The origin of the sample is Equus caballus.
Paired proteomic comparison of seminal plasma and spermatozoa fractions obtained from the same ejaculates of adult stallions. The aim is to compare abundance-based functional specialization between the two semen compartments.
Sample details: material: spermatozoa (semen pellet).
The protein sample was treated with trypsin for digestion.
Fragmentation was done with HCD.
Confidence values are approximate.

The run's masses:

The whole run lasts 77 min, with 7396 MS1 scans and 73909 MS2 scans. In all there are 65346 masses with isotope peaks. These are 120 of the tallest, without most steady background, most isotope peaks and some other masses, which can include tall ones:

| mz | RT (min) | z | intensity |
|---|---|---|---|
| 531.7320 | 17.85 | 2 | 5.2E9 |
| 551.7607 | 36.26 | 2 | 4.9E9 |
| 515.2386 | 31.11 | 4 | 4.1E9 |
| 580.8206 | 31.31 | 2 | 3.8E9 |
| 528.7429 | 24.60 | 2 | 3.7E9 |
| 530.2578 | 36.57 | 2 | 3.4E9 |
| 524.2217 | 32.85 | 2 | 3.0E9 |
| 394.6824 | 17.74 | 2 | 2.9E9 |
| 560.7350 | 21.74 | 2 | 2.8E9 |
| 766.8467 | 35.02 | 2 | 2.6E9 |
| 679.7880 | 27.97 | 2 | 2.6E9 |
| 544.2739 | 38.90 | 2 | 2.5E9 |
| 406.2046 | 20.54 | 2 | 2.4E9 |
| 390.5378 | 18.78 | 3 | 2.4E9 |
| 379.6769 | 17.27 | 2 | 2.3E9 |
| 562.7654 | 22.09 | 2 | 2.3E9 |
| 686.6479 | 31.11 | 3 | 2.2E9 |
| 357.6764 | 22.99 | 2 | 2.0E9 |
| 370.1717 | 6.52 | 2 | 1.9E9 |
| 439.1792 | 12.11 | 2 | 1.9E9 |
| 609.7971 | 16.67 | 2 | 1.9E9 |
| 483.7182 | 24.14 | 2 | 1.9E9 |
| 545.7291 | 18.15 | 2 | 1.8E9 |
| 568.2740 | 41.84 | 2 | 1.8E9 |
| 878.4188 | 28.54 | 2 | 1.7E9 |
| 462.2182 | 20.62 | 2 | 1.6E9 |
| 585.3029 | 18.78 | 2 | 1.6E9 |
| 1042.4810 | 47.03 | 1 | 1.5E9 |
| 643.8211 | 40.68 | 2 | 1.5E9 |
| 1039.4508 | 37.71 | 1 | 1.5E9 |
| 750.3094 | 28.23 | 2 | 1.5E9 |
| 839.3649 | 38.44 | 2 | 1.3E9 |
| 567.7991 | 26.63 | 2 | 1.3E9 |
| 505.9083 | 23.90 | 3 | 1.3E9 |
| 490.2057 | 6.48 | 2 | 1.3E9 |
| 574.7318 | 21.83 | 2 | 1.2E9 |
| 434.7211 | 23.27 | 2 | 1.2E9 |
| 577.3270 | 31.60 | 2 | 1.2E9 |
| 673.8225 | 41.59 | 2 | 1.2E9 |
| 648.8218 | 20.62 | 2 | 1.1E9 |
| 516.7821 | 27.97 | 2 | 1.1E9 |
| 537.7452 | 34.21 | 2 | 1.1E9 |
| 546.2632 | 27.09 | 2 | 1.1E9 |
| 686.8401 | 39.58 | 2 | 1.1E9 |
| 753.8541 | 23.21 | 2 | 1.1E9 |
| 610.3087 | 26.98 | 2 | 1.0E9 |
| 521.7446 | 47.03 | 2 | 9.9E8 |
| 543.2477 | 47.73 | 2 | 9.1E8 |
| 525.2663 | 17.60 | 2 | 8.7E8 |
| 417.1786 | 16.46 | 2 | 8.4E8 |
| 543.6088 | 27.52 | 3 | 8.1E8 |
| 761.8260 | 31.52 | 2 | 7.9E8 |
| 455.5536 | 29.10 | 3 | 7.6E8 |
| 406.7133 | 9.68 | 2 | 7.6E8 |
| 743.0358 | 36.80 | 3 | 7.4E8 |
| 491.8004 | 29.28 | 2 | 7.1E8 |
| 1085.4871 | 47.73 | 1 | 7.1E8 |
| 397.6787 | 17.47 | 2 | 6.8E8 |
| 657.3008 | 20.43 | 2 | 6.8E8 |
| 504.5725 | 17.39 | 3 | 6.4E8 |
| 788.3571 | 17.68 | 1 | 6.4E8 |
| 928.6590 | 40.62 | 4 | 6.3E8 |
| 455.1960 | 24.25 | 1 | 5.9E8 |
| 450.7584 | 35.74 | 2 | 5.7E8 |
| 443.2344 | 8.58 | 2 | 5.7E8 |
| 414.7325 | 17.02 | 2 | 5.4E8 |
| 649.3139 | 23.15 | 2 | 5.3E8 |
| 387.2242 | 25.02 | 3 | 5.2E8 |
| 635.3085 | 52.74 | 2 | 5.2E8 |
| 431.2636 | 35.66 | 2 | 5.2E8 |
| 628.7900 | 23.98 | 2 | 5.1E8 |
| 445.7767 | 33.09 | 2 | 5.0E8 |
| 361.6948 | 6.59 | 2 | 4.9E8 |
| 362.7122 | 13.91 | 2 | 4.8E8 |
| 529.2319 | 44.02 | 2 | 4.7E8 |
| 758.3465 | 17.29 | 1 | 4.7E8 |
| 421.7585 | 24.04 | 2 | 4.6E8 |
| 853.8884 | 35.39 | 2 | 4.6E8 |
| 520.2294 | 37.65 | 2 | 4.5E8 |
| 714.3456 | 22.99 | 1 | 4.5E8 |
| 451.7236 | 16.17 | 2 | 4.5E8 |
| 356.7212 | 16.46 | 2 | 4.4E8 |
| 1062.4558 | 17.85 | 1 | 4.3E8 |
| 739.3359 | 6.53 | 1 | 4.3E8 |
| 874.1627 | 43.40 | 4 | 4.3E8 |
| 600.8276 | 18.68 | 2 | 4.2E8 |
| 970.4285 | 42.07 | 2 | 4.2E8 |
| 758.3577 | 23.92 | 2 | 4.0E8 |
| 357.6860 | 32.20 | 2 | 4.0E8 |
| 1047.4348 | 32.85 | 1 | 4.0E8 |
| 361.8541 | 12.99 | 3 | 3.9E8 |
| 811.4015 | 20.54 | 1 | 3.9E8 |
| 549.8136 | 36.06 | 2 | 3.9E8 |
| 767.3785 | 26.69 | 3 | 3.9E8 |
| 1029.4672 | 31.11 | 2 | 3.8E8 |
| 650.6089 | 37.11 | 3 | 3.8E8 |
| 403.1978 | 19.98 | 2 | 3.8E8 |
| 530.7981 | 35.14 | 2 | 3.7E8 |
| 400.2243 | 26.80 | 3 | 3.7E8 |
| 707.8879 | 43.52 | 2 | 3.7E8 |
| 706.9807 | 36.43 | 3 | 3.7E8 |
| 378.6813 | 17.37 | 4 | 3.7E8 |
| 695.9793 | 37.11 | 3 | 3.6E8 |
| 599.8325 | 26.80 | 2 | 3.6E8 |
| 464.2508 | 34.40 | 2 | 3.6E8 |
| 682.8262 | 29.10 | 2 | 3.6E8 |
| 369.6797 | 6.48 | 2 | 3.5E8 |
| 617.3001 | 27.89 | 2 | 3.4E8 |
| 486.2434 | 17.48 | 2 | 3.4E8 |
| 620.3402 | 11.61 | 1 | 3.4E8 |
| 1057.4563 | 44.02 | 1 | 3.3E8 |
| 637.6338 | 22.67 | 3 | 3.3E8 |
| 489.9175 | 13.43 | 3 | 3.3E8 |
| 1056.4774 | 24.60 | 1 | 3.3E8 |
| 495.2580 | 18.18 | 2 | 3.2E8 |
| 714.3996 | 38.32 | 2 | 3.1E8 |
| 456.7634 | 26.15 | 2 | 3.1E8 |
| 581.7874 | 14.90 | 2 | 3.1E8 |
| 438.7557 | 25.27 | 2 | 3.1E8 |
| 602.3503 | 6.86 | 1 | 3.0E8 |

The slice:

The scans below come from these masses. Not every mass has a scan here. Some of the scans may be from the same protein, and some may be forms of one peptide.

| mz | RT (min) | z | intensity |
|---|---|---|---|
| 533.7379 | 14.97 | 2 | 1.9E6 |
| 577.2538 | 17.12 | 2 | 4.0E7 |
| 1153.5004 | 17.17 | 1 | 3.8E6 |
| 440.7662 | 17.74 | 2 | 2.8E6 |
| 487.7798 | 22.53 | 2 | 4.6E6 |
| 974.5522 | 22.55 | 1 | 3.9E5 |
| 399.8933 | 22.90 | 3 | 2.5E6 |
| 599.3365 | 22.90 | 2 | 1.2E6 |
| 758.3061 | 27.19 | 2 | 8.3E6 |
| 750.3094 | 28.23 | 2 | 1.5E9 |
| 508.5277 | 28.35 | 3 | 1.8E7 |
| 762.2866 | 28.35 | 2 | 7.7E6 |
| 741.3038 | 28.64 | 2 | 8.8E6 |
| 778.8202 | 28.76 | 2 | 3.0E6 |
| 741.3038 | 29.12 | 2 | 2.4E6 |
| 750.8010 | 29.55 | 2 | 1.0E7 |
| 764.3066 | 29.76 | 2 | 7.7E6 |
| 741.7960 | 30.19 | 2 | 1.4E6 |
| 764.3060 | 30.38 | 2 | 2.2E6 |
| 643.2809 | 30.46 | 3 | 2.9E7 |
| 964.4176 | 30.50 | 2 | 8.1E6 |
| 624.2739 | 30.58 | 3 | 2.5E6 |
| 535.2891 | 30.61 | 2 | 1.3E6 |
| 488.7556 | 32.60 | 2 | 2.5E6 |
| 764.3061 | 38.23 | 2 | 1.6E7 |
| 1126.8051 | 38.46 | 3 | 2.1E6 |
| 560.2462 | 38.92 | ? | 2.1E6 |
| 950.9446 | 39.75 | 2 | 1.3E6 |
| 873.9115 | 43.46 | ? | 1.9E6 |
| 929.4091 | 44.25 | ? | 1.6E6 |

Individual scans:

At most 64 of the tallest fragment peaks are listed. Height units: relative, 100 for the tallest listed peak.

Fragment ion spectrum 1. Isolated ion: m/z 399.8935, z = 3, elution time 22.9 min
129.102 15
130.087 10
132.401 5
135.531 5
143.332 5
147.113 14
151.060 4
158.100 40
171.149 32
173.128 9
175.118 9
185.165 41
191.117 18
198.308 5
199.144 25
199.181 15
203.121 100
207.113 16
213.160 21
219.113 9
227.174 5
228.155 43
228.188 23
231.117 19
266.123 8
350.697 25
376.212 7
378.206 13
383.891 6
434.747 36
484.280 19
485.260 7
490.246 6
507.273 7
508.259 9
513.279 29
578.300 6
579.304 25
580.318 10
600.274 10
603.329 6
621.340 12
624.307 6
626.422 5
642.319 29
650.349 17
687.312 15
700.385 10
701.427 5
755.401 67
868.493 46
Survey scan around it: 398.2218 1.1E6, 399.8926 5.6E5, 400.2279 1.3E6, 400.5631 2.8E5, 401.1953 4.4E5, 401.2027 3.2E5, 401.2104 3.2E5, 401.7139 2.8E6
Possible peptides:
1. MVVLLEHQTK: 99%
Source protein: Desmocollin 2 (DSC2, F6UVP2)
Fragment matches:
147.11 y1
376.21 y3
513.28 y4
642.32 y5
755.40 y6
378.21 y6 2+
868.49 y7
434.75 y7 2+
484.28 y8 2+
231.12 b2
129.10 y1-H2O
130.09 y1-NH3
624.31 y5-H2O
203.12 a2
171.15 int VV-CO
185.17 int VL-CO
199.14 int VV
199.18 int LL-CO
213.16 int VL
227.17 int LL
266.12 int HQ

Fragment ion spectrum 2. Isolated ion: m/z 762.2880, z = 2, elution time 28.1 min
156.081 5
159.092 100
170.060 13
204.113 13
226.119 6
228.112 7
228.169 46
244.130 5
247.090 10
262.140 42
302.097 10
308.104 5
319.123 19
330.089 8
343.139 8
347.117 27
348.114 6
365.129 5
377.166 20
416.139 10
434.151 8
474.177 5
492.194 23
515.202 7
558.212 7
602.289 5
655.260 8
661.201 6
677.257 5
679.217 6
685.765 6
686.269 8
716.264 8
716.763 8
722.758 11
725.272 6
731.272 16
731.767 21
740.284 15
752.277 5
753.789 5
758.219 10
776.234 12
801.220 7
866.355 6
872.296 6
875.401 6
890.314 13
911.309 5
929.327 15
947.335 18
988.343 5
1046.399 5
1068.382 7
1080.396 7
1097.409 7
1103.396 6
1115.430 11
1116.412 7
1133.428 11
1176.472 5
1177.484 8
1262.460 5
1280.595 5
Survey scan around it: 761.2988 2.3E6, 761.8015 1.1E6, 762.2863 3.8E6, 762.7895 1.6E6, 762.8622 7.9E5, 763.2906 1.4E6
Possible peptides:
1. WC[+57.0215]SVTPNYDDDK with an aluminium ion in place of three protons (+23.958 Da); the site is not settled: 90%
Source protein: Fibronectin type-II domain-containing protein (A0A3Q2IDD1)
Fragment matches:
262.14 y2
377.17 y3
679.22 y5
890.31 y7
347.12 b2
434.15 b3
244.13 y2-H2O
661.20 y5-H2O
776.23 y6-NH3
872.30 y7-H2O
416.14 b3-H2O
515.20 b4-H2O
319.12 a2
159.09 immonium W

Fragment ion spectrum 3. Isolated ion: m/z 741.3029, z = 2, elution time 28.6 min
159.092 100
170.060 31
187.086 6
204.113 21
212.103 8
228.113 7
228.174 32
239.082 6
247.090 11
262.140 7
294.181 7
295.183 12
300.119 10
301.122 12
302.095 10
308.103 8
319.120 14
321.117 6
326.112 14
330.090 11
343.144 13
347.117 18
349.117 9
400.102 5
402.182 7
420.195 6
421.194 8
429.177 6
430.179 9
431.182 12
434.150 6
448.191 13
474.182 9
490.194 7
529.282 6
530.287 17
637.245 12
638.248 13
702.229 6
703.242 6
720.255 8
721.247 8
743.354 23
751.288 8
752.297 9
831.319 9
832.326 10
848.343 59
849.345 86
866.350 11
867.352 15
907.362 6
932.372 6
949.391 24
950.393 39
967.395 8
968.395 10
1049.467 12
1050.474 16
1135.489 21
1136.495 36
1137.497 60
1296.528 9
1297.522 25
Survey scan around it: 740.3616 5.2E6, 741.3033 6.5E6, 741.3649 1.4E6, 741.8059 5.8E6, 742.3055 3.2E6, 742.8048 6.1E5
Possible peptides: none found

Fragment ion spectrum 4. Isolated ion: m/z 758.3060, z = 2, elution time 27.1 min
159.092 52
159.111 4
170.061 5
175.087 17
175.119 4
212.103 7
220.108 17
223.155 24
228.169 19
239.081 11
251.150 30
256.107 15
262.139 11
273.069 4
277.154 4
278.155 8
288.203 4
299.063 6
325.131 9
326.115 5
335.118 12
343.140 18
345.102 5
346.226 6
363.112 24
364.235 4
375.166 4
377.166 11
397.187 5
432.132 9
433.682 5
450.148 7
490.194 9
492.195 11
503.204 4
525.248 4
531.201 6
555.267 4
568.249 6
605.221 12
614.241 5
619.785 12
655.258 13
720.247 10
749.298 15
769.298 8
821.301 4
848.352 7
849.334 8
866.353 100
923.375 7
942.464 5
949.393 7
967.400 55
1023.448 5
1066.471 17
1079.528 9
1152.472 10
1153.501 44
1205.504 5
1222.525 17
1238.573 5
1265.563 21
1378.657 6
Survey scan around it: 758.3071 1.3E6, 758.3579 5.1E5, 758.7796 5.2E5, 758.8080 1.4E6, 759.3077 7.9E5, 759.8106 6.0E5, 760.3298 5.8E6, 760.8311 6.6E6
Possible peptides:
1. W[+15.9949]C[+57.0215]SVTPNYDDDK: 90%
Source protein: Fibronectin type-II domain-containing protein (A0A3Q2IDD1)
Fragment matches:
262.14 y2
377.17 y3
492.20 y4
655.26 y5
769.30 y6
866.35 y7
433.68 y7 2+
967.40 y8
1066.47 y9
1153.50 y10
363.11 b2
450.15 b3
848.35 y7-H2O
849.33 y7-NH3
949.39 y8-H2O
568.25 y10-H2O 2+
345.10 b2-H2O
432.13 b3-H2O
531.20 b4-H2O
175.09 a1
335.12 a2
749.30 parent-H2O 2+
212.10 int PN
375.17 int PNY
490.19 int PNYD
605.22 int PNYDD
720.25 int PNYDDD
159.09 immonium W

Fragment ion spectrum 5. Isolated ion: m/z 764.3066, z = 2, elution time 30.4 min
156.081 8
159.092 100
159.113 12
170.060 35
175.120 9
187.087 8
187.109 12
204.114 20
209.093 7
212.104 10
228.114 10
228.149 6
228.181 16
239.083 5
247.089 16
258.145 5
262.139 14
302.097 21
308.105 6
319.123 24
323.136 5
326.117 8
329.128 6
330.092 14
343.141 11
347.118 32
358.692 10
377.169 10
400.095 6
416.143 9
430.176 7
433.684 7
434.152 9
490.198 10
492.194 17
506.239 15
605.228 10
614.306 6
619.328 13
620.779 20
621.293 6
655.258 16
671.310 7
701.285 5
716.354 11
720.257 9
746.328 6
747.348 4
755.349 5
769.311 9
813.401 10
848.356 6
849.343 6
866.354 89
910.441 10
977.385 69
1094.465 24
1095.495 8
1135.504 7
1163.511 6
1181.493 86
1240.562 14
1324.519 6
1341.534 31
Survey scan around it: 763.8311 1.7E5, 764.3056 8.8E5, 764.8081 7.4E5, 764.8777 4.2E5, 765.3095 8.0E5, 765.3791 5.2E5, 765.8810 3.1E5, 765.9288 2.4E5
Against scan 2, this peptide measures about 4.04 Da heavier. The peaks in common include that scan's b2, b3, y2 and y3.
Possible peptides:
1. WC[+57.0215]SVT[+27.9949]PNYDDDK: 90%
Source protein: Fibronectin type-II domain-containing protein (A0A3Q2IDD1)
Fragment matches:
262.14 y2
377.17 y3
492.19 y4
655.26 y5
769.31 y6
866.35 y7
433.68 y7 2+
1094.47 y9
1181.49 y10
1341.53 y11
347.12 b2
434.15 b3
848.36 y7-H2O
849.34 y7-NH3
977.39 y8-H2O
1324.52 y11-NH3
416.14 b3-H2O
319.12 a2
159.11 int SV-CO
187.11 int SV
212.10 int PN
490.20 int PNYD
159.09 immonium W

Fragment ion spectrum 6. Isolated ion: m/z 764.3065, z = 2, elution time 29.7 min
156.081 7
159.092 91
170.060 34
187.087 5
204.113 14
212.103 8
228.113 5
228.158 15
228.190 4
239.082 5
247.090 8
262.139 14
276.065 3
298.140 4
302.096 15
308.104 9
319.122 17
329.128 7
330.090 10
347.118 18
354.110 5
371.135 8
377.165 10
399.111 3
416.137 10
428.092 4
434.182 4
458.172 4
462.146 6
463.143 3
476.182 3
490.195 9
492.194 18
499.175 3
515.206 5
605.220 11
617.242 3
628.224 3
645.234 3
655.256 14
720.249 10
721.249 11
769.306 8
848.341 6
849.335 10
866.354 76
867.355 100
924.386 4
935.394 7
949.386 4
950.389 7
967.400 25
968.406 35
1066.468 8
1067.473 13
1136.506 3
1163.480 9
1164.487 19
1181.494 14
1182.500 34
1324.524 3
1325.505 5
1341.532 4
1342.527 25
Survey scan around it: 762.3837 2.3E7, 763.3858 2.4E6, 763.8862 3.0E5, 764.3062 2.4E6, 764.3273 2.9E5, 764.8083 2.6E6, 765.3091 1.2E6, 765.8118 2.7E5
The same precursor as scan 5. A modification may sit on another residue here, which would move the fragments between the two sites. Recurring here: that scan's y2, y3, y4, y5, y6, y7, y10 and y11.
Possible peptides:
1. WC[+57.0215]S[+27.9949]VTPNYDDDK: 90%
Source protein: Fibronectin type-II domain-containing protein (A0A3Q2IDD1)
Fragment matches:
262.14 y2
377.17 y3
492.19 y4
655.26 y5
769.31 y6
866.35 y7
967.40 y8
1066.47 y9
1181.49 y10
1341.53 y11
347.12 b2
462.15 b3
848.34 y7-H2O
849.34 y7-NH3
949.39 y8-H2O
1163.48 y10-H2O
319.12 a2
212.10 int PN
276.07 int C[+57.0215]S[+27.9949]
476.18 int C[+57.0215]S[+27.9949]VT
490.20 int PNYD
605.22 int PNYDD
720.25 int PNYDDD
159.09 immonium W

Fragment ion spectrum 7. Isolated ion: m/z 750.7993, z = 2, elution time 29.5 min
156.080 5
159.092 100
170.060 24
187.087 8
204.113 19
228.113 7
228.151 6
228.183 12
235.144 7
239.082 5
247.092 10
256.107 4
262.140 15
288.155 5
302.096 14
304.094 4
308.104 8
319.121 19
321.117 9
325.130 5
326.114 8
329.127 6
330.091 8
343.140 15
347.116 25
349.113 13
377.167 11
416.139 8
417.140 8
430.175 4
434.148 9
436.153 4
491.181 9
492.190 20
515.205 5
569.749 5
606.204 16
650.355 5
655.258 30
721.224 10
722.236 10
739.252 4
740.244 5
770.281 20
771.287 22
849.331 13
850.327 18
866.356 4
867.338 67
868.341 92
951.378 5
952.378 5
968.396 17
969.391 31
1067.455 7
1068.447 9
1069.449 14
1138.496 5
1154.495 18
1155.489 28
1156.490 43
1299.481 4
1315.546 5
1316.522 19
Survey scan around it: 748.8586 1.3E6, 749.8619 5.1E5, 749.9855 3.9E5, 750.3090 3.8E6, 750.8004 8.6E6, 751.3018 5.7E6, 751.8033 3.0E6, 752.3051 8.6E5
Compared with scan 4, the neutral mass is about 15.01 Da lighter. The peaks in common include that scan's y2, y3, y4 and y5.
Possible peptides:
1. WC[+57.0215]SVTPN[+0.9840]YDDDK: 99%
Source protein: Fibronectin type-II domain-containing protein (A0A3Q2IDD1)
Fragment matches:
262.14 y2
377.17 y3
492.19 y4
655.26 y5
770.28 y6
867.34 y7
968.40 y8
1067.46 y9
1154.50 y10
347.12 b2
434.15 b3
849.33 y7-H2O
416.14 b3-H2O
515.21 b4-H2O
319.12 a2
288.16 int SVT
491.18 int PN[+0.9840]YD
606.20 int PN[+0.9840]YDD
159.09 immonium W

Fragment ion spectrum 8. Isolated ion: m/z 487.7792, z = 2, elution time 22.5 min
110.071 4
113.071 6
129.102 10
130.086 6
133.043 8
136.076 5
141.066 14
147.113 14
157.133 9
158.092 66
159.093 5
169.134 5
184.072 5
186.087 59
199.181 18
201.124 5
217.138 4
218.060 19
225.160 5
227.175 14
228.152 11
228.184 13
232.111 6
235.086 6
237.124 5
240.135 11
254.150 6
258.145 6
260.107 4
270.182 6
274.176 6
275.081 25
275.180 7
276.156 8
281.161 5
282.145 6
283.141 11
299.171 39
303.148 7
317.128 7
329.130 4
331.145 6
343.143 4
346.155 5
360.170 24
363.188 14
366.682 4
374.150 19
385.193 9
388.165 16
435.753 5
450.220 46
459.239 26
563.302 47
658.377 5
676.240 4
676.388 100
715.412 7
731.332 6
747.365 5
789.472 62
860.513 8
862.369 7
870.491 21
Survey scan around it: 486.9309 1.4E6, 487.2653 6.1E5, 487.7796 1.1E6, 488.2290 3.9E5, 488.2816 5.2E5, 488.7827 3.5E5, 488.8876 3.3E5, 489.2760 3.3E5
Possible peptides:
1. NAILLSSEK: 99%
Source protein: Desmocollin 2 (DSC2, F6UVP2)
Fragment matches:
147.11 y1
276.16 y2
363.19 y3
450.22 y4
563.30 y5
676.39 y6
789.47 y7
860.51 y8
186.09 b2
299.17 b3
129.10 y1-H2O
130.09 y1-NH3
258.15 y2-H2O
658.38 y6-H2O
281.16 b3-H2O
282.15 b3-NH3
158.09 a2
199.18 int IL-CO
201.12 int LS
227.18 int IL

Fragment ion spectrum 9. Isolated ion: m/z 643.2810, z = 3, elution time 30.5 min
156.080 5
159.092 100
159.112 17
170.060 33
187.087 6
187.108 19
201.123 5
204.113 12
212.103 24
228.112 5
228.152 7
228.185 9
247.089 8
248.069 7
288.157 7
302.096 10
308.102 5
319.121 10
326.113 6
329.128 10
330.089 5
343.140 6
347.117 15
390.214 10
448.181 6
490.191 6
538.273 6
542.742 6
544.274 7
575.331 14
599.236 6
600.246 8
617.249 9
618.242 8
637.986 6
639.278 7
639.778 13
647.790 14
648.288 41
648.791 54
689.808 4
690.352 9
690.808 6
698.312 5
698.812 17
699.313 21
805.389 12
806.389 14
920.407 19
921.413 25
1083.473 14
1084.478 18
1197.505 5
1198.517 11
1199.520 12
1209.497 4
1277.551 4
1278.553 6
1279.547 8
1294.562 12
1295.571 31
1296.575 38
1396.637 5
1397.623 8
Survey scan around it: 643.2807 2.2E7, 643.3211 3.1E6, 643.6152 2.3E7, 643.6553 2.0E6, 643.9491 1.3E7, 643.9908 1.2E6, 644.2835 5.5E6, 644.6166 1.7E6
Compared with scan 2, the neutral mass is about 404.26 Da heavier. Shared peaks include scan 2's b2. Moved by the same mass: that scan's y5 to 1083.47 (y8 here), y7 to 1294.56 (y10 here).
Possible peptides:
1. WC[+57.0215]SVTPNYDDDKGWK[+57.0215]: 55%
2. WC[+57.0215]SVTPNYDDDK[+57.0215]GWK: 20%
3. another sequence or form: 25%
The site of the modification is ambiguous.
Source protein: Fibronectin type-II domain-containing protein (A0A3Q2IDD1), if the peptide is right
Fragment matches for the leading candidate:
390.21 y2
575.33 y4
690.35 y5
805.39 y6
920.41 y7
1083.47 y8
1197.51 y9
1294.56 y10
647.79 y10 2+
698.31 y11 2+
347.12 b2
187.11 y1-NH3
1277.55 y10-NH3
639.28 y10-NH3 2+
689.81 y11-NH3 2+
319.12 a2
288.16 int SVT
490.19 int PNYD
159.09 immonium W
1084.48 y8 M+1
1278.55 y10-NH3 M+1
1279.55 y10-NH3 M+2

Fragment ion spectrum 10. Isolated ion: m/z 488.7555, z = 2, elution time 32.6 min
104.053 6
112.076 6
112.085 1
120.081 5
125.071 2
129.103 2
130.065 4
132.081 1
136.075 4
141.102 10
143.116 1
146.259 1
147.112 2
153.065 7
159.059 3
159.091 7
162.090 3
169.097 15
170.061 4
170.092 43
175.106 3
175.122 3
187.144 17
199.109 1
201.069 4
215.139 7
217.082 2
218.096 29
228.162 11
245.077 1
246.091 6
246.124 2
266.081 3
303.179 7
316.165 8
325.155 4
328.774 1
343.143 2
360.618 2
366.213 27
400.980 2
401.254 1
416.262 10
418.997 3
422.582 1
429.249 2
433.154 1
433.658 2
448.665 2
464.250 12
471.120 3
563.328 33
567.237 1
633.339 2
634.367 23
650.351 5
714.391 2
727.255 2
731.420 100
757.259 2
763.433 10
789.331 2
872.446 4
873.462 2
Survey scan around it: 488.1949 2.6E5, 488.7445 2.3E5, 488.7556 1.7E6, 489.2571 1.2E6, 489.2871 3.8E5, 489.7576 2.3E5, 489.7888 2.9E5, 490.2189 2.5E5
Possible peptides:
1. NMPAFLAGR: 99%
Source protein: Annexin (ANXA3, A0A9L0RNG0)
Fragment matches:
175.12 y1
303.18 y3
416.26 y4
563.33 y5
634.37 y6
731.42 y7
366.21 y7 2+
246.09 b2
343.14 b3
714.39 y7-NH3
218.10 a2
141.10 int PA-CO
169.10 int PA
316.17 int PAF
429.25 int PAFL
104.05 immonium M
120.08 immonium F

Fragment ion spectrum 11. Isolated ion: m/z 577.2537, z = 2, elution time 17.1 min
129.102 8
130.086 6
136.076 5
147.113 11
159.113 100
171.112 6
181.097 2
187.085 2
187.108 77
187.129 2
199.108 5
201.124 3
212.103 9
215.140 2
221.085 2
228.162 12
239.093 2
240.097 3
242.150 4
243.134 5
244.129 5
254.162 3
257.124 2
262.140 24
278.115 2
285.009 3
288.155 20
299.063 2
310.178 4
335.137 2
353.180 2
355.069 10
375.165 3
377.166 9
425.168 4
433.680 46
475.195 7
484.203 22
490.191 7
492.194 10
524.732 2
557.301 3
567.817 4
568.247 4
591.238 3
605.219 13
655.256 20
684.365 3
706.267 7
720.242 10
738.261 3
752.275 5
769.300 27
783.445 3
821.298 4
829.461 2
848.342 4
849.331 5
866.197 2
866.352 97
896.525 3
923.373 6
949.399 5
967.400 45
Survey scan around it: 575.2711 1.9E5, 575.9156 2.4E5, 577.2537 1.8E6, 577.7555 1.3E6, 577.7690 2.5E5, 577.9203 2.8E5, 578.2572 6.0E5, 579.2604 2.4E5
Relative to scan 7, this peptide measures about 347.09 Da lighter. Shared peaks include scan 7's y2, y3, y4 and y5.
Possible peptides:
1. SVTPNYDDDK: 99%
Source protein: Fibronectin type-II domain-containing protein (A0A3Q2IDD1)
Fragment matches:
147.11 y1
262.14 y2
377.17 y3
492.19 y4
655.26 y5
769.30 y6
866.35 y7
433.68 y7 2+
967.40 y8
484.20 y8 2+
187.11 b2
288.16 b3
129.10 y1-H2O
130.09 y1-NH3
244.13 y2-H2O
752.28 y6-NH3
848.34 y7-H2O
849.33 y7-NH3
425.17 y7-NH3 2+
475.20 y8-H2O 2+
524.73 y9-H2O 2+
159.11 a2
568.25 parent-H2O 2+
171.11 int TP-CO
181.10 int TP-H2O
199.11 int TP
201.12 int VT
212.10 int PN
278.12 int NY
375.17 int PNY
490.19 int PNYD
605.22 int PNYDD
720.24 int PNYDDD
136.08 immonium Y

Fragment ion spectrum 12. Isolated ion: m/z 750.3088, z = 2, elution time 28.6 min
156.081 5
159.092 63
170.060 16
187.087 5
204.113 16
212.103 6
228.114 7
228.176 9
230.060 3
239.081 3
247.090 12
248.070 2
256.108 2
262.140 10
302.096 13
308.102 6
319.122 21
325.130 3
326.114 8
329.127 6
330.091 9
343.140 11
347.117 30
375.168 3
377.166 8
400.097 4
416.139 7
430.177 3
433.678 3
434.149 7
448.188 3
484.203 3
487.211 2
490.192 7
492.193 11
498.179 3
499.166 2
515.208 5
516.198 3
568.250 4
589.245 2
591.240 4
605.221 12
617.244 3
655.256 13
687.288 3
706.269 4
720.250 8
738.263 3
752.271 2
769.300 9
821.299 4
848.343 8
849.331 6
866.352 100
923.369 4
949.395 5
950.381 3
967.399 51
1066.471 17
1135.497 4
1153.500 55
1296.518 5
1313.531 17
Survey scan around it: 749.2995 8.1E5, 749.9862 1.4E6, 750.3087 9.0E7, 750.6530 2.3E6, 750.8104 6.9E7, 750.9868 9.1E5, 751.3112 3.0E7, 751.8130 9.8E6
Compared with scan 7, the neutral mass is about 0.98 Da lighter. Recurring here: scan 7's b2, b3, y2, y3, y4 and y5. Shifted by that mass: that scan's y6 to 769.30, y7 to 866.35, y8 to 967.40, y9 to 1066.47, y10 to 1153.50.
Possible peptides:
1. WC[+57.0215]SVTPNYDDDK: 99%
Source protein: Fibronectin type-II domain-containing protein (A0A3Q2IDD1)
Fragment matches:
262.14 y2
377.17 y3
492.19 y4
655.26 y5
769.30 y6
866.35 y7
433.68 y7 2+
967.40 y8
484.20 y8 2+
1066.47 y9
1153.50 y10
1313.53 y11
347.12 b2
434.15 b3
752.27 y6-NH3
848.34 y7-H2O
849.33 y7-NH3
949.40 y8-H2O
950.38 y8-NH3
1135.50 y10-H2O
568.25 y10-H2O 2+
416.14 b3-H2O
515.21 b4-H2O
319.12 a2
212.10 int PN
230.06 int C[+57.0215]S-H2O
248.07 int C[+57.0215]S
375.17 int PNY
448.19 int C[+57.0215]SVT
490.19 int PNYD
605.22 int PNYDD
720.25 int PNYDDD
159.09 immonium W

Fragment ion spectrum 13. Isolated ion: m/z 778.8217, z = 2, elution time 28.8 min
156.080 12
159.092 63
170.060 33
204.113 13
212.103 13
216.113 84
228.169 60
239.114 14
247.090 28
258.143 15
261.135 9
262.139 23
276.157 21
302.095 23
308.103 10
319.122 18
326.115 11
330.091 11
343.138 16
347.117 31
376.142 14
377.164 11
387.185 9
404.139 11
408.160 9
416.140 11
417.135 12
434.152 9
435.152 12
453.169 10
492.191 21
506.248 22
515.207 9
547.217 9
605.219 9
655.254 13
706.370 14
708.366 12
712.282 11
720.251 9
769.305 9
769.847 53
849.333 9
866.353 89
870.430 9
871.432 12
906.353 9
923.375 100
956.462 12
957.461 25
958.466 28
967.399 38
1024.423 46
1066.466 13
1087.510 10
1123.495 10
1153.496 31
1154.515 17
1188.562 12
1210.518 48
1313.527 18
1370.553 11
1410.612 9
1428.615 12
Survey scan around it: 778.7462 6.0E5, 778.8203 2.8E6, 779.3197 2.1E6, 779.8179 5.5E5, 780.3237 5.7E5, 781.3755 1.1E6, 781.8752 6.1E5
Possible peptides: no peptide assigned

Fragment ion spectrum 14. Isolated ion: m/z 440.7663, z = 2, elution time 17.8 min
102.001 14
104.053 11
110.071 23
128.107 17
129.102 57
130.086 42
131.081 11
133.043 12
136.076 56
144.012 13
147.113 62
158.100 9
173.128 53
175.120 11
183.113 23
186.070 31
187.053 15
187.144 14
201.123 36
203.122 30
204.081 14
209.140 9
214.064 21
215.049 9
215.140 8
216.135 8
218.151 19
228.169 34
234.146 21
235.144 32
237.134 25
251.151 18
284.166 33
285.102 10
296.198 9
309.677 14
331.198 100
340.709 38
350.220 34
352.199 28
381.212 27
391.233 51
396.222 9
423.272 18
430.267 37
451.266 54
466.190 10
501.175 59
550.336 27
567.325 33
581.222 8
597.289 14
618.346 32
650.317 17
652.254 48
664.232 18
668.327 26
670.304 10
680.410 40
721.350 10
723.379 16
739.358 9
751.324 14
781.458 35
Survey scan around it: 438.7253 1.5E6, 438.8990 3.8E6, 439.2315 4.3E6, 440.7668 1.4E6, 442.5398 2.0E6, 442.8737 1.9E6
Possible peptides:
1. VTLHVPSK: 99%
Source protein: Desmocollin 2 (DSC2, F6UVP2)
Fragment matches:
147.11 y1
234.15 y2
331.20 y3
430.27 y4
567.33 y5
284.17 y5 2+
680.41 y6
340.71 y6 2+
781.46 y7
391.23 y7 2+
201.12 b2
451.27 b4
550.34 b5
129.10 y1-H2O
130.09 y1-NH3
216.14 y2-H2O
183.11 b2-H2O
296.20 b3-H2O
173.13 a2
423.27 a4
187.14 int TL-CO
209.14 int HV-CO
215.14 int TL
237.13 int HV
251.15 int LH
350.22 int LHV
352.20 int TLH
110.07 immonium H

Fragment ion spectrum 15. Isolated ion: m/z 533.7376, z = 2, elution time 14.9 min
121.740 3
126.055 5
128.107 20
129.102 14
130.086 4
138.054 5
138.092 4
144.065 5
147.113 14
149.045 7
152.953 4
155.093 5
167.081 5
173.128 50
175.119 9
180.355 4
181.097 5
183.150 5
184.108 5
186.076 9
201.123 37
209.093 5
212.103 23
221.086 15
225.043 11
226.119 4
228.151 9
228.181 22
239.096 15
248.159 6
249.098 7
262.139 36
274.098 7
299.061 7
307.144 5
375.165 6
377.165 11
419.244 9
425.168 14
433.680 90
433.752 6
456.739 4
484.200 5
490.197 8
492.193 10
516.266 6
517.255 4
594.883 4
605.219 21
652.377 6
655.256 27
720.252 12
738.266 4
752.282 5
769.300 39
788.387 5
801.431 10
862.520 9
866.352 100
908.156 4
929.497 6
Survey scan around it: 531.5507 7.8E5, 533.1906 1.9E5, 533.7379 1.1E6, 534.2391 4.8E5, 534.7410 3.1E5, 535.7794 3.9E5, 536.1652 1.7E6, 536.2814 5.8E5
Relative to scan 11, this peptide measures about 87.03 Da lighter. The peaks in common include scan 11's y2, y3, y4, y5, y6, y7, y7 2+ and y8 2+. Moved by the same mass: scan 11's b3 to 201.12 (b2 here).
Possible peptides:
1. VTPNYDDDK: 99%
Source protein: Fibronectin type-II domain-containing protein (A0A3Q2IDD1)
Fragment matches:
147.11 y1
262.14 y2
377.17 y3
492.19 y4
655.26 y5
769.30 y6
866.35 y7
433.68 y7 2+
484.20 y8 2+
201.12 b2
129.10 y1-H2O
130.09 y1-NH3
425.17 y7-NH3 2+
173.13 a2
184.11 int PN-CO
212.10 int PN
375.17 int PNY
490.20 int PNYD
605.22 int PNYDD

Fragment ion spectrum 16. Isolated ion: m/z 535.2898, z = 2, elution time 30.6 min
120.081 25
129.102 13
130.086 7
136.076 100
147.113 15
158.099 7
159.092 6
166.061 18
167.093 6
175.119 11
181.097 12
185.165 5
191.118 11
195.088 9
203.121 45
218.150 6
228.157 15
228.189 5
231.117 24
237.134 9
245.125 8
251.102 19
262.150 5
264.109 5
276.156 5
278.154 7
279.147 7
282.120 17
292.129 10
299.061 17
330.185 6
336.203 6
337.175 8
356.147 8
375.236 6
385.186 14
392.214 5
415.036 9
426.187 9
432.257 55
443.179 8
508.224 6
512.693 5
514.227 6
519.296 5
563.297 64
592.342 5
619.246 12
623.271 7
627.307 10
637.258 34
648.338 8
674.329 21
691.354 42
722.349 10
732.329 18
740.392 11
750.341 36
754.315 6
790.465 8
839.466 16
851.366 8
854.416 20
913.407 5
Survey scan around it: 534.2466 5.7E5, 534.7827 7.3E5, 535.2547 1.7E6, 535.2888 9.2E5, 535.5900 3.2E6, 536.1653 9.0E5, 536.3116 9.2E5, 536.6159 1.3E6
Relative to scan 1, the neutral mass is about 128.09 Da lighter. Recurring here: scan 1's b2. Moved by the same mass: that scan's y4 to 385.19 (y3 here), y5 to 514.23 (y4 here), y6 to 627.31 (y5 here), y7 to 740.39 (y6 here).
Possible peptides:
1. MVVLLEHQT: 80%
2. another sequence or form: 20%
Source protein: Desmocollin 2 (DSC2, F6UVP2), if the peptide is right
Fragment matches:
385.19 y3
514.23 y4
627.31 y5
740.39 y6
839.47 y7
231.12 b2
330.19 b3
203.12 a2

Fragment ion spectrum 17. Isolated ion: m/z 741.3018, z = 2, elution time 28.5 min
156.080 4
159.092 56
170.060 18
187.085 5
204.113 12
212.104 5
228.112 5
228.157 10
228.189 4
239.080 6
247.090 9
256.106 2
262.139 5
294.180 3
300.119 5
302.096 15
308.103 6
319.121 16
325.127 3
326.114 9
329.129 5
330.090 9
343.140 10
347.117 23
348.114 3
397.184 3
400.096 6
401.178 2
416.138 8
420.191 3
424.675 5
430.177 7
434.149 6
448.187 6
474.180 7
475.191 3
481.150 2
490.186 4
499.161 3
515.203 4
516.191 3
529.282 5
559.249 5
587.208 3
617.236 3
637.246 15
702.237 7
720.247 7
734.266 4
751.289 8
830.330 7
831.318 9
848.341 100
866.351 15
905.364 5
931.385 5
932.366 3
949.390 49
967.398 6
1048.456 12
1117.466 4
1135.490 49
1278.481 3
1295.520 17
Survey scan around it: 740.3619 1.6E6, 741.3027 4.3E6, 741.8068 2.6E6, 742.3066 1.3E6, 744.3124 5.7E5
Possible peptides:
1. WC[+57.0215]SVTPNYD[-18.0106]DDK: 45%
2. WC[+57.0215]SVTPNYDD[-18.0106]DK: 45%
The site of the modification is ambiguous.
Source protein: Fibronectin type-II domain-containing protein (A0A3Q2IDD1)
Fragment matches for the leading candidate:
262.14 y2
474.18 y4
637.25 y5
751.29 y6
848.34 y7
424.68 y7 2+
949.39 y8
1048.46 y9
1135.49 y10
1295.52 y11
347.12 b2
434.15 b3
734.27 y6-NH3
830.33 y7-H2O
831.32 y7-NH3
931.39 y8-H2O
932.37 y8-NH3
559.25 y10-H2O 2+
416.14 b3-H2O
515.20 b4-H2O
319.12 a2
212.10 int PN
448.19 int C[+57.0215]SVT
587.21 int PNYD[-18.0106]D
702.24 int PNYD[-18.0106]DD
159.09 immonium W

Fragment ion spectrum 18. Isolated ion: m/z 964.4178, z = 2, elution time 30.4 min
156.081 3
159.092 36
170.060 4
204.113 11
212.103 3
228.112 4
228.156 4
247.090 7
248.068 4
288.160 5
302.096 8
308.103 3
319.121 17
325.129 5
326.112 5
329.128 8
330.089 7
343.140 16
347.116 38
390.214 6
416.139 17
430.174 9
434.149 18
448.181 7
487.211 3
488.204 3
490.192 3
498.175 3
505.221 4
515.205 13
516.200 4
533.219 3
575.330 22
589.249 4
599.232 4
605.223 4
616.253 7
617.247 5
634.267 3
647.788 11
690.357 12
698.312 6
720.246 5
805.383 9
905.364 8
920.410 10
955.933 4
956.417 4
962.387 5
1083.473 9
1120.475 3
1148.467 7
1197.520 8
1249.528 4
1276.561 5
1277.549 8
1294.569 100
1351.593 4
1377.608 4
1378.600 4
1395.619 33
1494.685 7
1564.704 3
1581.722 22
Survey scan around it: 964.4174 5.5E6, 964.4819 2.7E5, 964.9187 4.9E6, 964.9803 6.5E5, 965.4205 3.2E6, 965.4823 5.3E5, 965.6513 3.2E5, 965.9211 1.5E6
Relative to scan 12, this peptide measures about 428.22 Da heavier. The peaks in common include scan 12's b2 and b3. Shifted by that mass: that scan's y2 to 690.36 (y5 here), y3 to 805.38 (y6 here), y4 to 920.41 (y7 here), y5 to 1083.47 (y8 here), y6 to 1197.52 (y9 here).
Possible peptides:
1. WC[+57.0215]SVTPNYDDDK[+57.0215]GWK: 75%
2. another sequence or form: 25%
Source protein: Fibronectin type-II domain-containing protein (A0A3Q2IDD1), if the peptide is right
Fragment matches:
390.21 y3
575.33 y4
690.36 y5
805.38 y6
920.41 y7
1083.47 y8
1197.52 y9
1294.57 y10
647.79 y10 2+
1395.62 y11
698.31 y11 2+
1494.69 y12
1581.72 y13
347.12 b2
434.15 b3
533.22 b4
634.27 b5
1276.56 y10-H2O
1277.55 y10-NH3
1377.61 y11-H2O
1378.60 y11-NH3
1564.70 y13-NH3
416.14 b3-H2O
515.21 b4-H2O
616.25 b5-H2O
319.12 a2
505.22 a4
212.10 int PN
248.07 int C[+57.0215]S
490.19 int PNYD
605.22 int PNYDD
720.25 int PNYDDD
159.09 immonium W

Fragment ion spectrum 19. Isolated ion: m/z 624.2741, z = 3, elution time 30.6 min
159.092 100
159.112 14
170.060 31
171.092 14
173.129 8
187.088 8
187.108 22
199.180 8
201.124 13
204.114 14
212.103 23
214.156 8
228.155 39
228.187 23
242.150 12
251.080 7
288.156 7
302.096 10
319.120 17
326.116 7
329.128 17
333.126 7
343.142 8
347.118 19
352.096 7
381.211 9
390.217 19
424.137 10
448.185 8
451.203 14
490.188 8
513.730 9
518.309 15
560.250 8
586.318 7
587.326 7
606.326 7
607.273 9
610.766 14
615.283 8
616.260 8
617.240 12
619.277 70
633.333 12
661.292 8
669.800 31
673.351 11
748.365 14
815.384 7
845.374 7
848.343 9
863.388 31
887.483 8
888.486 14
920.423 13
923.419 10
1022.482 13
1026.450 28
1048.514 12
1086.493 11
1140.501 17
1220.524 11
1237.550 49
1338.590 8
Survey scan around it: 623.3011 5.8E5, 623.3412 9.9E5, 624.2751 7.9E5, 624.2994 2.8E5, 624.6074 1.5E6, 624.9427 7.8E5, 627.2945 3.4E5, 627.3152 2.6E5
Compared with scan 12, this peptide measures about 371.20 Da heavier. Recurring here: scan 12's b2. Shifted by that mass: scan 12's y2 to 633.33 (y5 here), y3 to 748.37 (y6 here), y4 to 863.39 (y7 here), y5 to 1026.45 (y8 here), y6 to 1140.50 (y9 here).
Possible peptides:
1. WC[+57.0215]SVTPNYDDDKGWK: 99%
Source protein: Fibronectin type-II domain-containing protein (A0A3Q2IDD1)
Fragment matches:
390.22 y3
518.31 y4
633.33 y5
748.37 y6
863.39 y7
1026.45 y8
513.73 y8 2+
1140.50 y9
1237.55 y10
619.28 y10 2+
1338.59 y11
669.80 y11 2+
347.12 b2
845.37 b7
1220.52 y10-NH3
610.77 y10-NH3 2+
661.29 y11-NH3 2+
616.26 b5-H2O
319.12 a2
159.11 int SV-CO
173.13 int VT-CO
187.11 int SV
201.12 int VT
212.10 int PN
288.16 int SVT
448.19 int C[+57.0215]SVT
159.09 immonium W

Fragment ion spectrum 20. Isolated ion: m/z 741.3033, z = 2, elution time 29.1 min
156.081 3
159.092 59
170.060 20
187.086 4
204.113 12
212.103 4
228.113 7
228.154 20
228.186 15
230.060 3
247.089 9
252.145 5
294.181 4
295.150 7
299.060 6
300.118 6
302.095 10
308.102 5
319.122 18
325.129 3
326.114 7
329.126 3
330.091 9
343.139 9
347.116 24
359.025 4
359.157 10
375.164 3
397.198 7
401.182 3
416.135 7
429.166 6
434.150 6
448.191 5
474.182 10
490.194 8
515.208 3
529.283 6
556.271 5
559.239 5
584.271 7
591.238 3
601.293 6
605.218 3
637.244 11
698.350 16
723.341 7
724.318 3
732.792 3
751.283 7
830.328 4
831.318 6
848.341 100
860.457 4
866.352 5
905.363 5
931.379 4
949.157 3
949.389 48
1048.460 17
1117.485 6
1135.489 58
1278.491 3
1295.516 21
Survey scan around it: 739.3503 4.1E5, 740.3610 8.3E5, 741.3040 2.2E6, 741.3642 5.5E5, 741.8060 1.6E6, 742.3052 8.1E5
Possible peptides:
1. WC[+57.0215]SVTPNYDD[-18.0106]DK: 40%
2. WC[+57.0215]SVTPNYDDD[-18.0106]K: 40%
3. another sequence or form: 20%
The site of the modification is ambiguous.
Source protein: Fibronectin type-II domain-containing protein (A0A3Q2IDD1)
Fragment matches for the leading candidate:
359.16 y3
474.18 y4
637.24 y5
751.28 y6
848.34 y7
949.39 y8
1048.46 y9
1135.49 y10
1295.52 y11
347.12 b2
434.15 b3
830.33 y7-H2O
831.32 y7-NH3
931.38 y8-H2O
1117.49 y10-H2O
559.24 y10-H2O 2+
1278.49 y11-NH3
416.14 b3-H2O
515.21 b4-H2O
319.12 a2
732.79 parent-NH3 2+
212.10 int PN
375.16 int PNY
490.19 int PNYD
159.09 immonium W

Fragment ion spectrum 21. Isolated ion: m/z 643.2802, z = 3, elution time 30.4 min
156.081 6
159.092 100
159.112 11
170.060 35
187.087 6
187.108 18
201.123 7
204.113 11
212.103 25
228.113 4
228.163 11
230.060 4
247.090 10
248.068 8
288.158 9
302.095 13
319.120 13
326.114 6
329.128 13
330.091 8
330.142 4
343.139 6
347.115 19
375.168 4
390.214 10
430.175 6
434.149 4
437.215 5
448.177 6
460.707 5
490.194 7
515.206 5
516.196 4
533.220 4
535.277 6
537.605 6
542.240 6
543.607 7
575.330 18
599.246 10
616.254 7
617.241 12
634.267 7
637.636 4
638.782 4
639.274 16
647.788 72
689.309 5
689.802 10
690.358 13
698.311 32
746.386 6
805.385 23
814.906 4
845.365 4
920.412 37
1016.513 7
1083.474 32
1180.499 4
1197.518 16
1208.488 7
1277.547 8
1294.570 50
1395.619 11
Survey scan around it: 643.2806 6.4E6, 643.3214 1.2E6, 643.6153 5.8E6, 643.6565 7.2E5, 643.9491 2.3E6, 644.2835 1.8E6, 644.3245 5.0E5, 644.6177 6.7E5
Compared with scan 19, the neutral mass is about 57.02 Da heavier. The peaks in common include that scan's b2 and b7. Moved by the same mass: scan 19's y4 to 575.33, y5 to 690.36, y6 to 805.39, y7 to 920.41, y8 to 1083.47.
Possible peptides:
1. WC[+57.0215]SVTPNYDDDKGWK[+57.0215]: 60%
2. WC[+57.0215]SVTPNYDDDK[+57.0215]GWK: 15%
3. another sequence or form: 25%
The site of the modification is ambiguous.
Source protein: Fibronectin type-II domain-containing protein (A0A3Q2IDD1), if the peptide is right
Fragment matches for the leading candidate:
390.21 y2
575.33 y4
690.36 y5
805.39 y6
920.41 y7
460.71 y7 2+
1083.47 y8
542.24 y8 2+
1197.52 y9
1294.57 y10
647.79 y10 2+
1395.62 y11
698.31 y11 2+
347.12 b2
434.15 b3
533.22 b4
634.27 b5
845.37 b7
187.11 y1-NH3
1180.50 y9-NH3
1277.55 y10-NH3
638.78 y10-H2O 2+
639.27 y10-NH3 2+
689.31 y11-H2O 2+
689.80 y11-NH3 2+
515.21 b4-H2O
616.25 b5-H2O
319.12 a2
201.12 int VT
212.10 int PN
230.06 int C[+57.0215]S-H2O
248.07 int C[+57.0215]S
375.17 int PNY
490.19 int PNYD
159.09 immonium W

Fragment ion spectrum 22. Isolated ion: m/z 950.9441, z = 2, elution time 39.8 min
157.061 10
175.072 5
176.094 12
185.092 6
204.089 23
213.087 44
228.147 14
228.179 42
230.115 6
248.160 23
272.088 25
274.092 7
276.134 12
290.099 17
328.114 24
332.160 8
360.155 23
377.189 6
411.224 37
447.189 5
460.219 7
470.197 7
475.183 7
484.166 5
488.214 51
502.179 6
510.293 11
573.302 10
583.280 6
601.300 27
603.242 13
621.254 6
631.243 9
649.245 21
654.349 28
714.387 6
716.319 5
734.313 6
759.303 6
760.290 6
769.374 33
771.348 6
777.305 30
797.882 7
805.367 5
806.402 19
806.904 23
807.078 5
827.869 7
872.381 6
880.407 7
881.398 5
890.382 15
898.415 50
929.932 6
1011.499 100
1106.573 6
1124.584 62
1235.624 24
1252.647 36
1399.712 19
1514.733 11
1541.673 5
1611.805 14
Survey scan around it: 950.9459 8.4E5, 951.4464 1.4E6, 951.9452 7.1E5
Possible peptides:
1. SSDPDFQILEDGSVYTK: 99%
Source protein: Desmocollin 2 (DSC2, F6UVP2)
Fragment matches:
248.16 y2
411.22 y3
510.29 y4
654.35 y6
769.37 y7
898.42 y8
1011.50 y9
1124.58 y10
1252.65 y11
1399.71 y12
1514.73 y13
1611.81 y14
806.40 y14 2+
175.07 b2
290.10 b3
502.18 b5
649.25 b6
777.31 b7
890.38 b8
880.41 y8-H2O
881.40 y8-NH3
1106.57 y10-H2O
1235.62 y11-NH3
797.88 y14-NH3 2+
157.06 b2-H2O
272.09 b3-H2O
484.17 b5-H2O
631.24 b6-H2O
759.30 b7-H2O
872.38 b8-H2O
621.25 a6
185.09 int DP-CO
213.09 int DP
276.13 int FQ
328.11 int DPD
360.16 int PDF
475.18 int DPDF
488.21 int PDFQ
601.30 int PDFQI
714.39 int PDFQIL
806.90 y14 2+ M+1

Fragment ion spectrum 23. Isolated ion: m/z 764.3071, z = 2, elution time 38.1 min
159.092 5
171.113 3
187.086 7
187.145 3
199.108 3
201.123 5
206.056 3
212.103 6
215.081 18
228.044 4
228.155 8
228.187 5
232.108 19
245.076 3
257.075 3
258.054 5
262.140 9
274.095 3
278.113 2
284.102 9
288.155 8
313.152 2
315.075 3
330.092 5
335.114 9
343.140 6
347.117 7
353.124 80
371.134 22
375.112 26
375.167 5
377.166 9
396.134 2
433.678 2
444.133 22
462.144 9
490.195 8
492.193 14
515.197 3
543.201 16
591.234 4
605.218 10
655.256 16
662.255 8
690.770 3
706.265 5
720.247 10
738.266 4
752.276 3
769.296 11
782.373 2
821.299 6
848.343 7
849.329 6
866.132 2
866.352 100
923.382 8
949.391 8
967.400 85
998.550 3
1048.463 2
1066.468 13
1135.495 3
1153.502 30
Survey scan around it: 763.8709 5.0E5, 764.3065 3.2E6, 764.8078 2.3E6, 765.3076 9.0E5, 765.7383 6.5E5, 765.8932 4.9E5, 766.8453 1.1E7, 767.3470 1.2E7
Same precursor as scan 5, but 8 min later. A modification may sit on another residue here, which would move the fragments between the two sites. Recurring here: scan 5's y2, y3, y4, y5, y6, y7 and y7 2+.
Possible peptides:
1. [+27.9949]-WC[+57.0215]SVTPNYDDDK: 90%
Source protein: Fibronectin type-II domain-containing protein (A0A3Q2IDD1)
Fragment matches:
262.14 y2
377.17 y3
492.19 y4
655.26 y5
769.30 y6
866.35 y7
433.68 y7 2+
967.40 y8
1066.47 y9
1153.50 y10
215.08 b1
375.11 b2
462.14 b3
662.26 b5
752.28 y6-NH3
848.34 y7-H2O
849.33 y7-NH3
949.39 y8-H2O
1048.46 y9-H2O
1135.50 y10-H2O
444.13 b3-H2O
543.20 b4-H2O
187.09 a1
347.12 a2
171.11 int TP-CO
199.11 int TP
201.12 int VT
212.10 int PN
278.11 int NY
288.16 int SVT
313.15 int TPN
375.17 int PNY
490.20 int PNYD
605.22 int PNYDD
720.25 int PNYDDD
159.09 immonium W

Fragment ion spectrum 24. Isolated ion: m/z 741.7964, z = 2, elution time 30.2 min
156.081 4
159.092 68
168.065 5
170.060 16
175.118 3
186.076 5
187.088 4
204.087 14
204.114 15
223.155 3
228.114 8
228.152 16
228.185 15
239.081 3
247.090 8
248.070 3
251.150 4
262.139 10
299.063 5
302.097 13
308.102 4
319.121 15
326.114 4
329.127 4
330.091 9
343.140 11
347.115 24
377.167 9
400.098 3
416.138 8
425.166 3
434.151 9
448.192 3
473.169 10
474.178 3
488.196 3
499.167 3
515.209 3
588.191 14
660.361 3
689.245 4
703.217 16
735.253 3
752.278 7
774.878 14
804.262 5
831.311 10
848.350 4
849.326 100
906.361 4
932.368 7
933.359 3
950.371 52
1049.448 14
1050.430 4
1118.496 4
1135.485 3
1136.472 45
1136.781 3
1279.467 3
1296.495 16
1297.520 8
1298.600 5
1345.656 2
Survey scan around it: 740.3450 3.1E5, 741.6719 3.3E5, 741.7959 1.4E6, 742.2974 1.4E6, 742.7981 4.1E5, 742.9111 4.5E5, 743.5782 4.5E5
Against scan 12, this peptide measures about 17.02 Da lighter. Recurring here: scan 12's b2, b3, y2 and y3. Moved by the same mass, divided by the ion's charge: scan 12's y6 to 752.28, y7 to 849.33, y7 2+ to 425.17, y8 to 950.37, y9 to 1049.45.
Possible peptides:
1. WC[+57.0215]SVTPN[-17.0265]YDDDK: 70%
2. another sequence or form: 30%
Source protein: Fibronectin type-II domain-containing protein (A0A3Q2IDD1), if the peptide is right
Fragment matches:
262.14 y2
377.17 y3
752.28 y6
849.33 y7
425.17 y7 2+
950.37 y8
1049.45 y9
1136.47 y10
1296.50 y11
347.12 b2
434.15 b3
474.18 y4-H2O
735.25 y6-NH3
831.31 y7-H2O
932.37 y8-H2O
933.36 y8-NH3
1279.47 y11-NH3
416.14 b3-H2O
515.21 b4-H2O
319.12 a2
248.07 int C[+57.0215]S
473.17 int PN[-17.0265]YD
588.19 int PN[-17.0265]YDD
703.22 int PN[-17.0265]YDDD
159.09 immonium W

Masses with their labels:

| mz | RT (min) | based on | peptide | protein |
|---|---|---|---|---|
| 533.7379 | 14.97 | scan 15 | VTPNYDDDK | Fibronectin type-II domain-containing protein (A0A3Q2IDD1) |
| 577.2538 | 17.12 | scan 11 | SVTPNYDDDK | Fibronectin type-II domain-containing protein (A0A3Q2IDD1) |
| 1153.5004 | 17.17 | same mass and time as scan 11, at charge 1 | SVTPNYDDDK | Fibronectin type-II domain-containing protein (A0A3Q2IDD1) |
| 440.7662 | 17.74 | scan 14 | VTLHVPSK | DSC2 |
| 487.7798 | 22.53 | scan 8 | NAILLSSEK | DSC2 |
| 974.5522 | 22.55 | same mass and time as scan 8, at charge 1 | NAILLSSEK | DSC2 |
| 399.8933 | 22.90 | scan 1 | MVVLLEHQTK | DSC2 |
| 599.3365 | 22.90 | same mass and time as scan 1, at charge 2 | MVVLLEHQTK | DSC2 |
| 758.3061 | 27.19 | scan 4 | W[+15.9949]C[+57.0215]SVTPNYDDDK | Fibronectin type-II domain-containing protein (A0A3Q2IDD1) |
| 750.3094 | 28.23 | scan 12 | WC[+57.0215]SVTPNYDDDK | Fibronectin type-II domain-containing protein (A0A3Q2IDD1) |
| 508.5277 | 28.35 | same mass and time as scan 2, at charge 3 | WC[+57.0215]SVTPNYDDDK + an aluminium ion in place of three protons (+23.958 Da) (site open) | Fibronectin type-II domain-containing protein (A0A3Q2IDD1) |
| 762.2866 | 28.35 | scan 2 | WC[+57.0215]SVTPNYDDDK plus an aluminium ion in place of three protons (+23.958 Da), site not determined | Fibronectin type-II domain-containing protein (A0A3Q2IDD1) |
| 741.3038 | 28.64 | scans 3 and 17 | WC[+57.0215]SVTPNYD[-18.0106]DDK (site uncertain) | Fibronectin type-II domain-containing protein (A0A3Q2IDD1) |
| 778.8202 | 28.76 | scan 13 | unknown | - |
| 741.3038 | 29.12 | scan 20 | WC[+57.0215]SVTPNYDD[-18.0106]DK (site uncertain) | Fibronectin type-II domain-containing protein (A0A3Q2IDD1) |
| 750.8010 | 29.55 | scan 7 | WC[+57.0215]SVTPN[+0.9840]YDDDK | Fibronectin type-II domain-containing protein (A0A3Q2IDD1) |
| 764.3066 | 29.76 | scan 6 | WC[+57.0215]S[+27.9949]VTPNYDDDK | Fibronectin type-II domain-containing protein (A0A3Q2IDD1) |
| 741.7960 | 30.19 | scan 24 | WC[+57.0215]SVTPN[-17.0265]YDDDK (uncertain) | Fibronectin type-II domain-containing protein (A0A3Q2IDD1), if the peptide is right |
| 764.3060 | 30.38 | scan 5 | WC[+57.0215]SVT[+27.9949]PNYDDDK | Fibronectin type-II domain-containing protein (A0A3Q2IDD1) |
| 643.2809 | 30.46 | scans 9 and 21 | WC[+57.0215]SVTPNYDDDKGWK[+57.0215] (uncertain) | Fibronectin type-II domain-containing protein (A0A3Q2IDD1), if the peptide is right |
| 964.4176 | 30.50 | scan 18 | WC[+57.0215]SVTPNYDDDK[+57.0215]GWK (uncertain) | Fibronectin type-II domain-containing protein (A0A3Q2IDD1), if the peptide is right |
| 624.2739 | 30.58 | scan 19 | WC[+57.0215]SVTPNYDDDKGWK | Fibronectin type-II domain-containing protein (A0A3Q2IDD1) |
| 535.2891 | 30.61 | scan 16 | MVVLLEHQT (uncertain) | DSC2, if the peptide is right |
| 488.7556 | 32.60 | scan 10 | NMPAFLAGR | ANXA3 |
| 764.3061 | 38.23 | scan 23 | [+27.9949]-WC[+57.0215]SVTPNYDDDK | Fibronectin type-II domain-containing protein (A0A3Q2IDD1) |
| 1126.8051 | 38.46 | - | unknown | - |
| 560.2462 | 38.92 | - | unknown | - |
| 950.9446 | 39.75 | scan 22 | SSDPDFQILEDGSVYTK | DSC2 |
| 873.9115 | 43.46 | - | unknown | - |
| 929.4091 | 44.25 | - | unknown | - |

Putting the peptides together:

- Scans 1, 8, 14 and 22: 4 peptides of Desmocollin 2 (DSC2, F6UVP2). These scans cover residues 35-42, 66-91 and 109-118 of its 897 residues. Scan 16 may belong here too.
- Scans 2, 4, 5, 6, 7, 11, 12, 15, 17, 19, 20 and 23: 4 peptides of Fibronectin type-II domain-containing protein (A0A3Q2IDD1). These scans cover residues 70-84 of its 86 residues. Scans 9, 18, 21 and 24 may belong here too.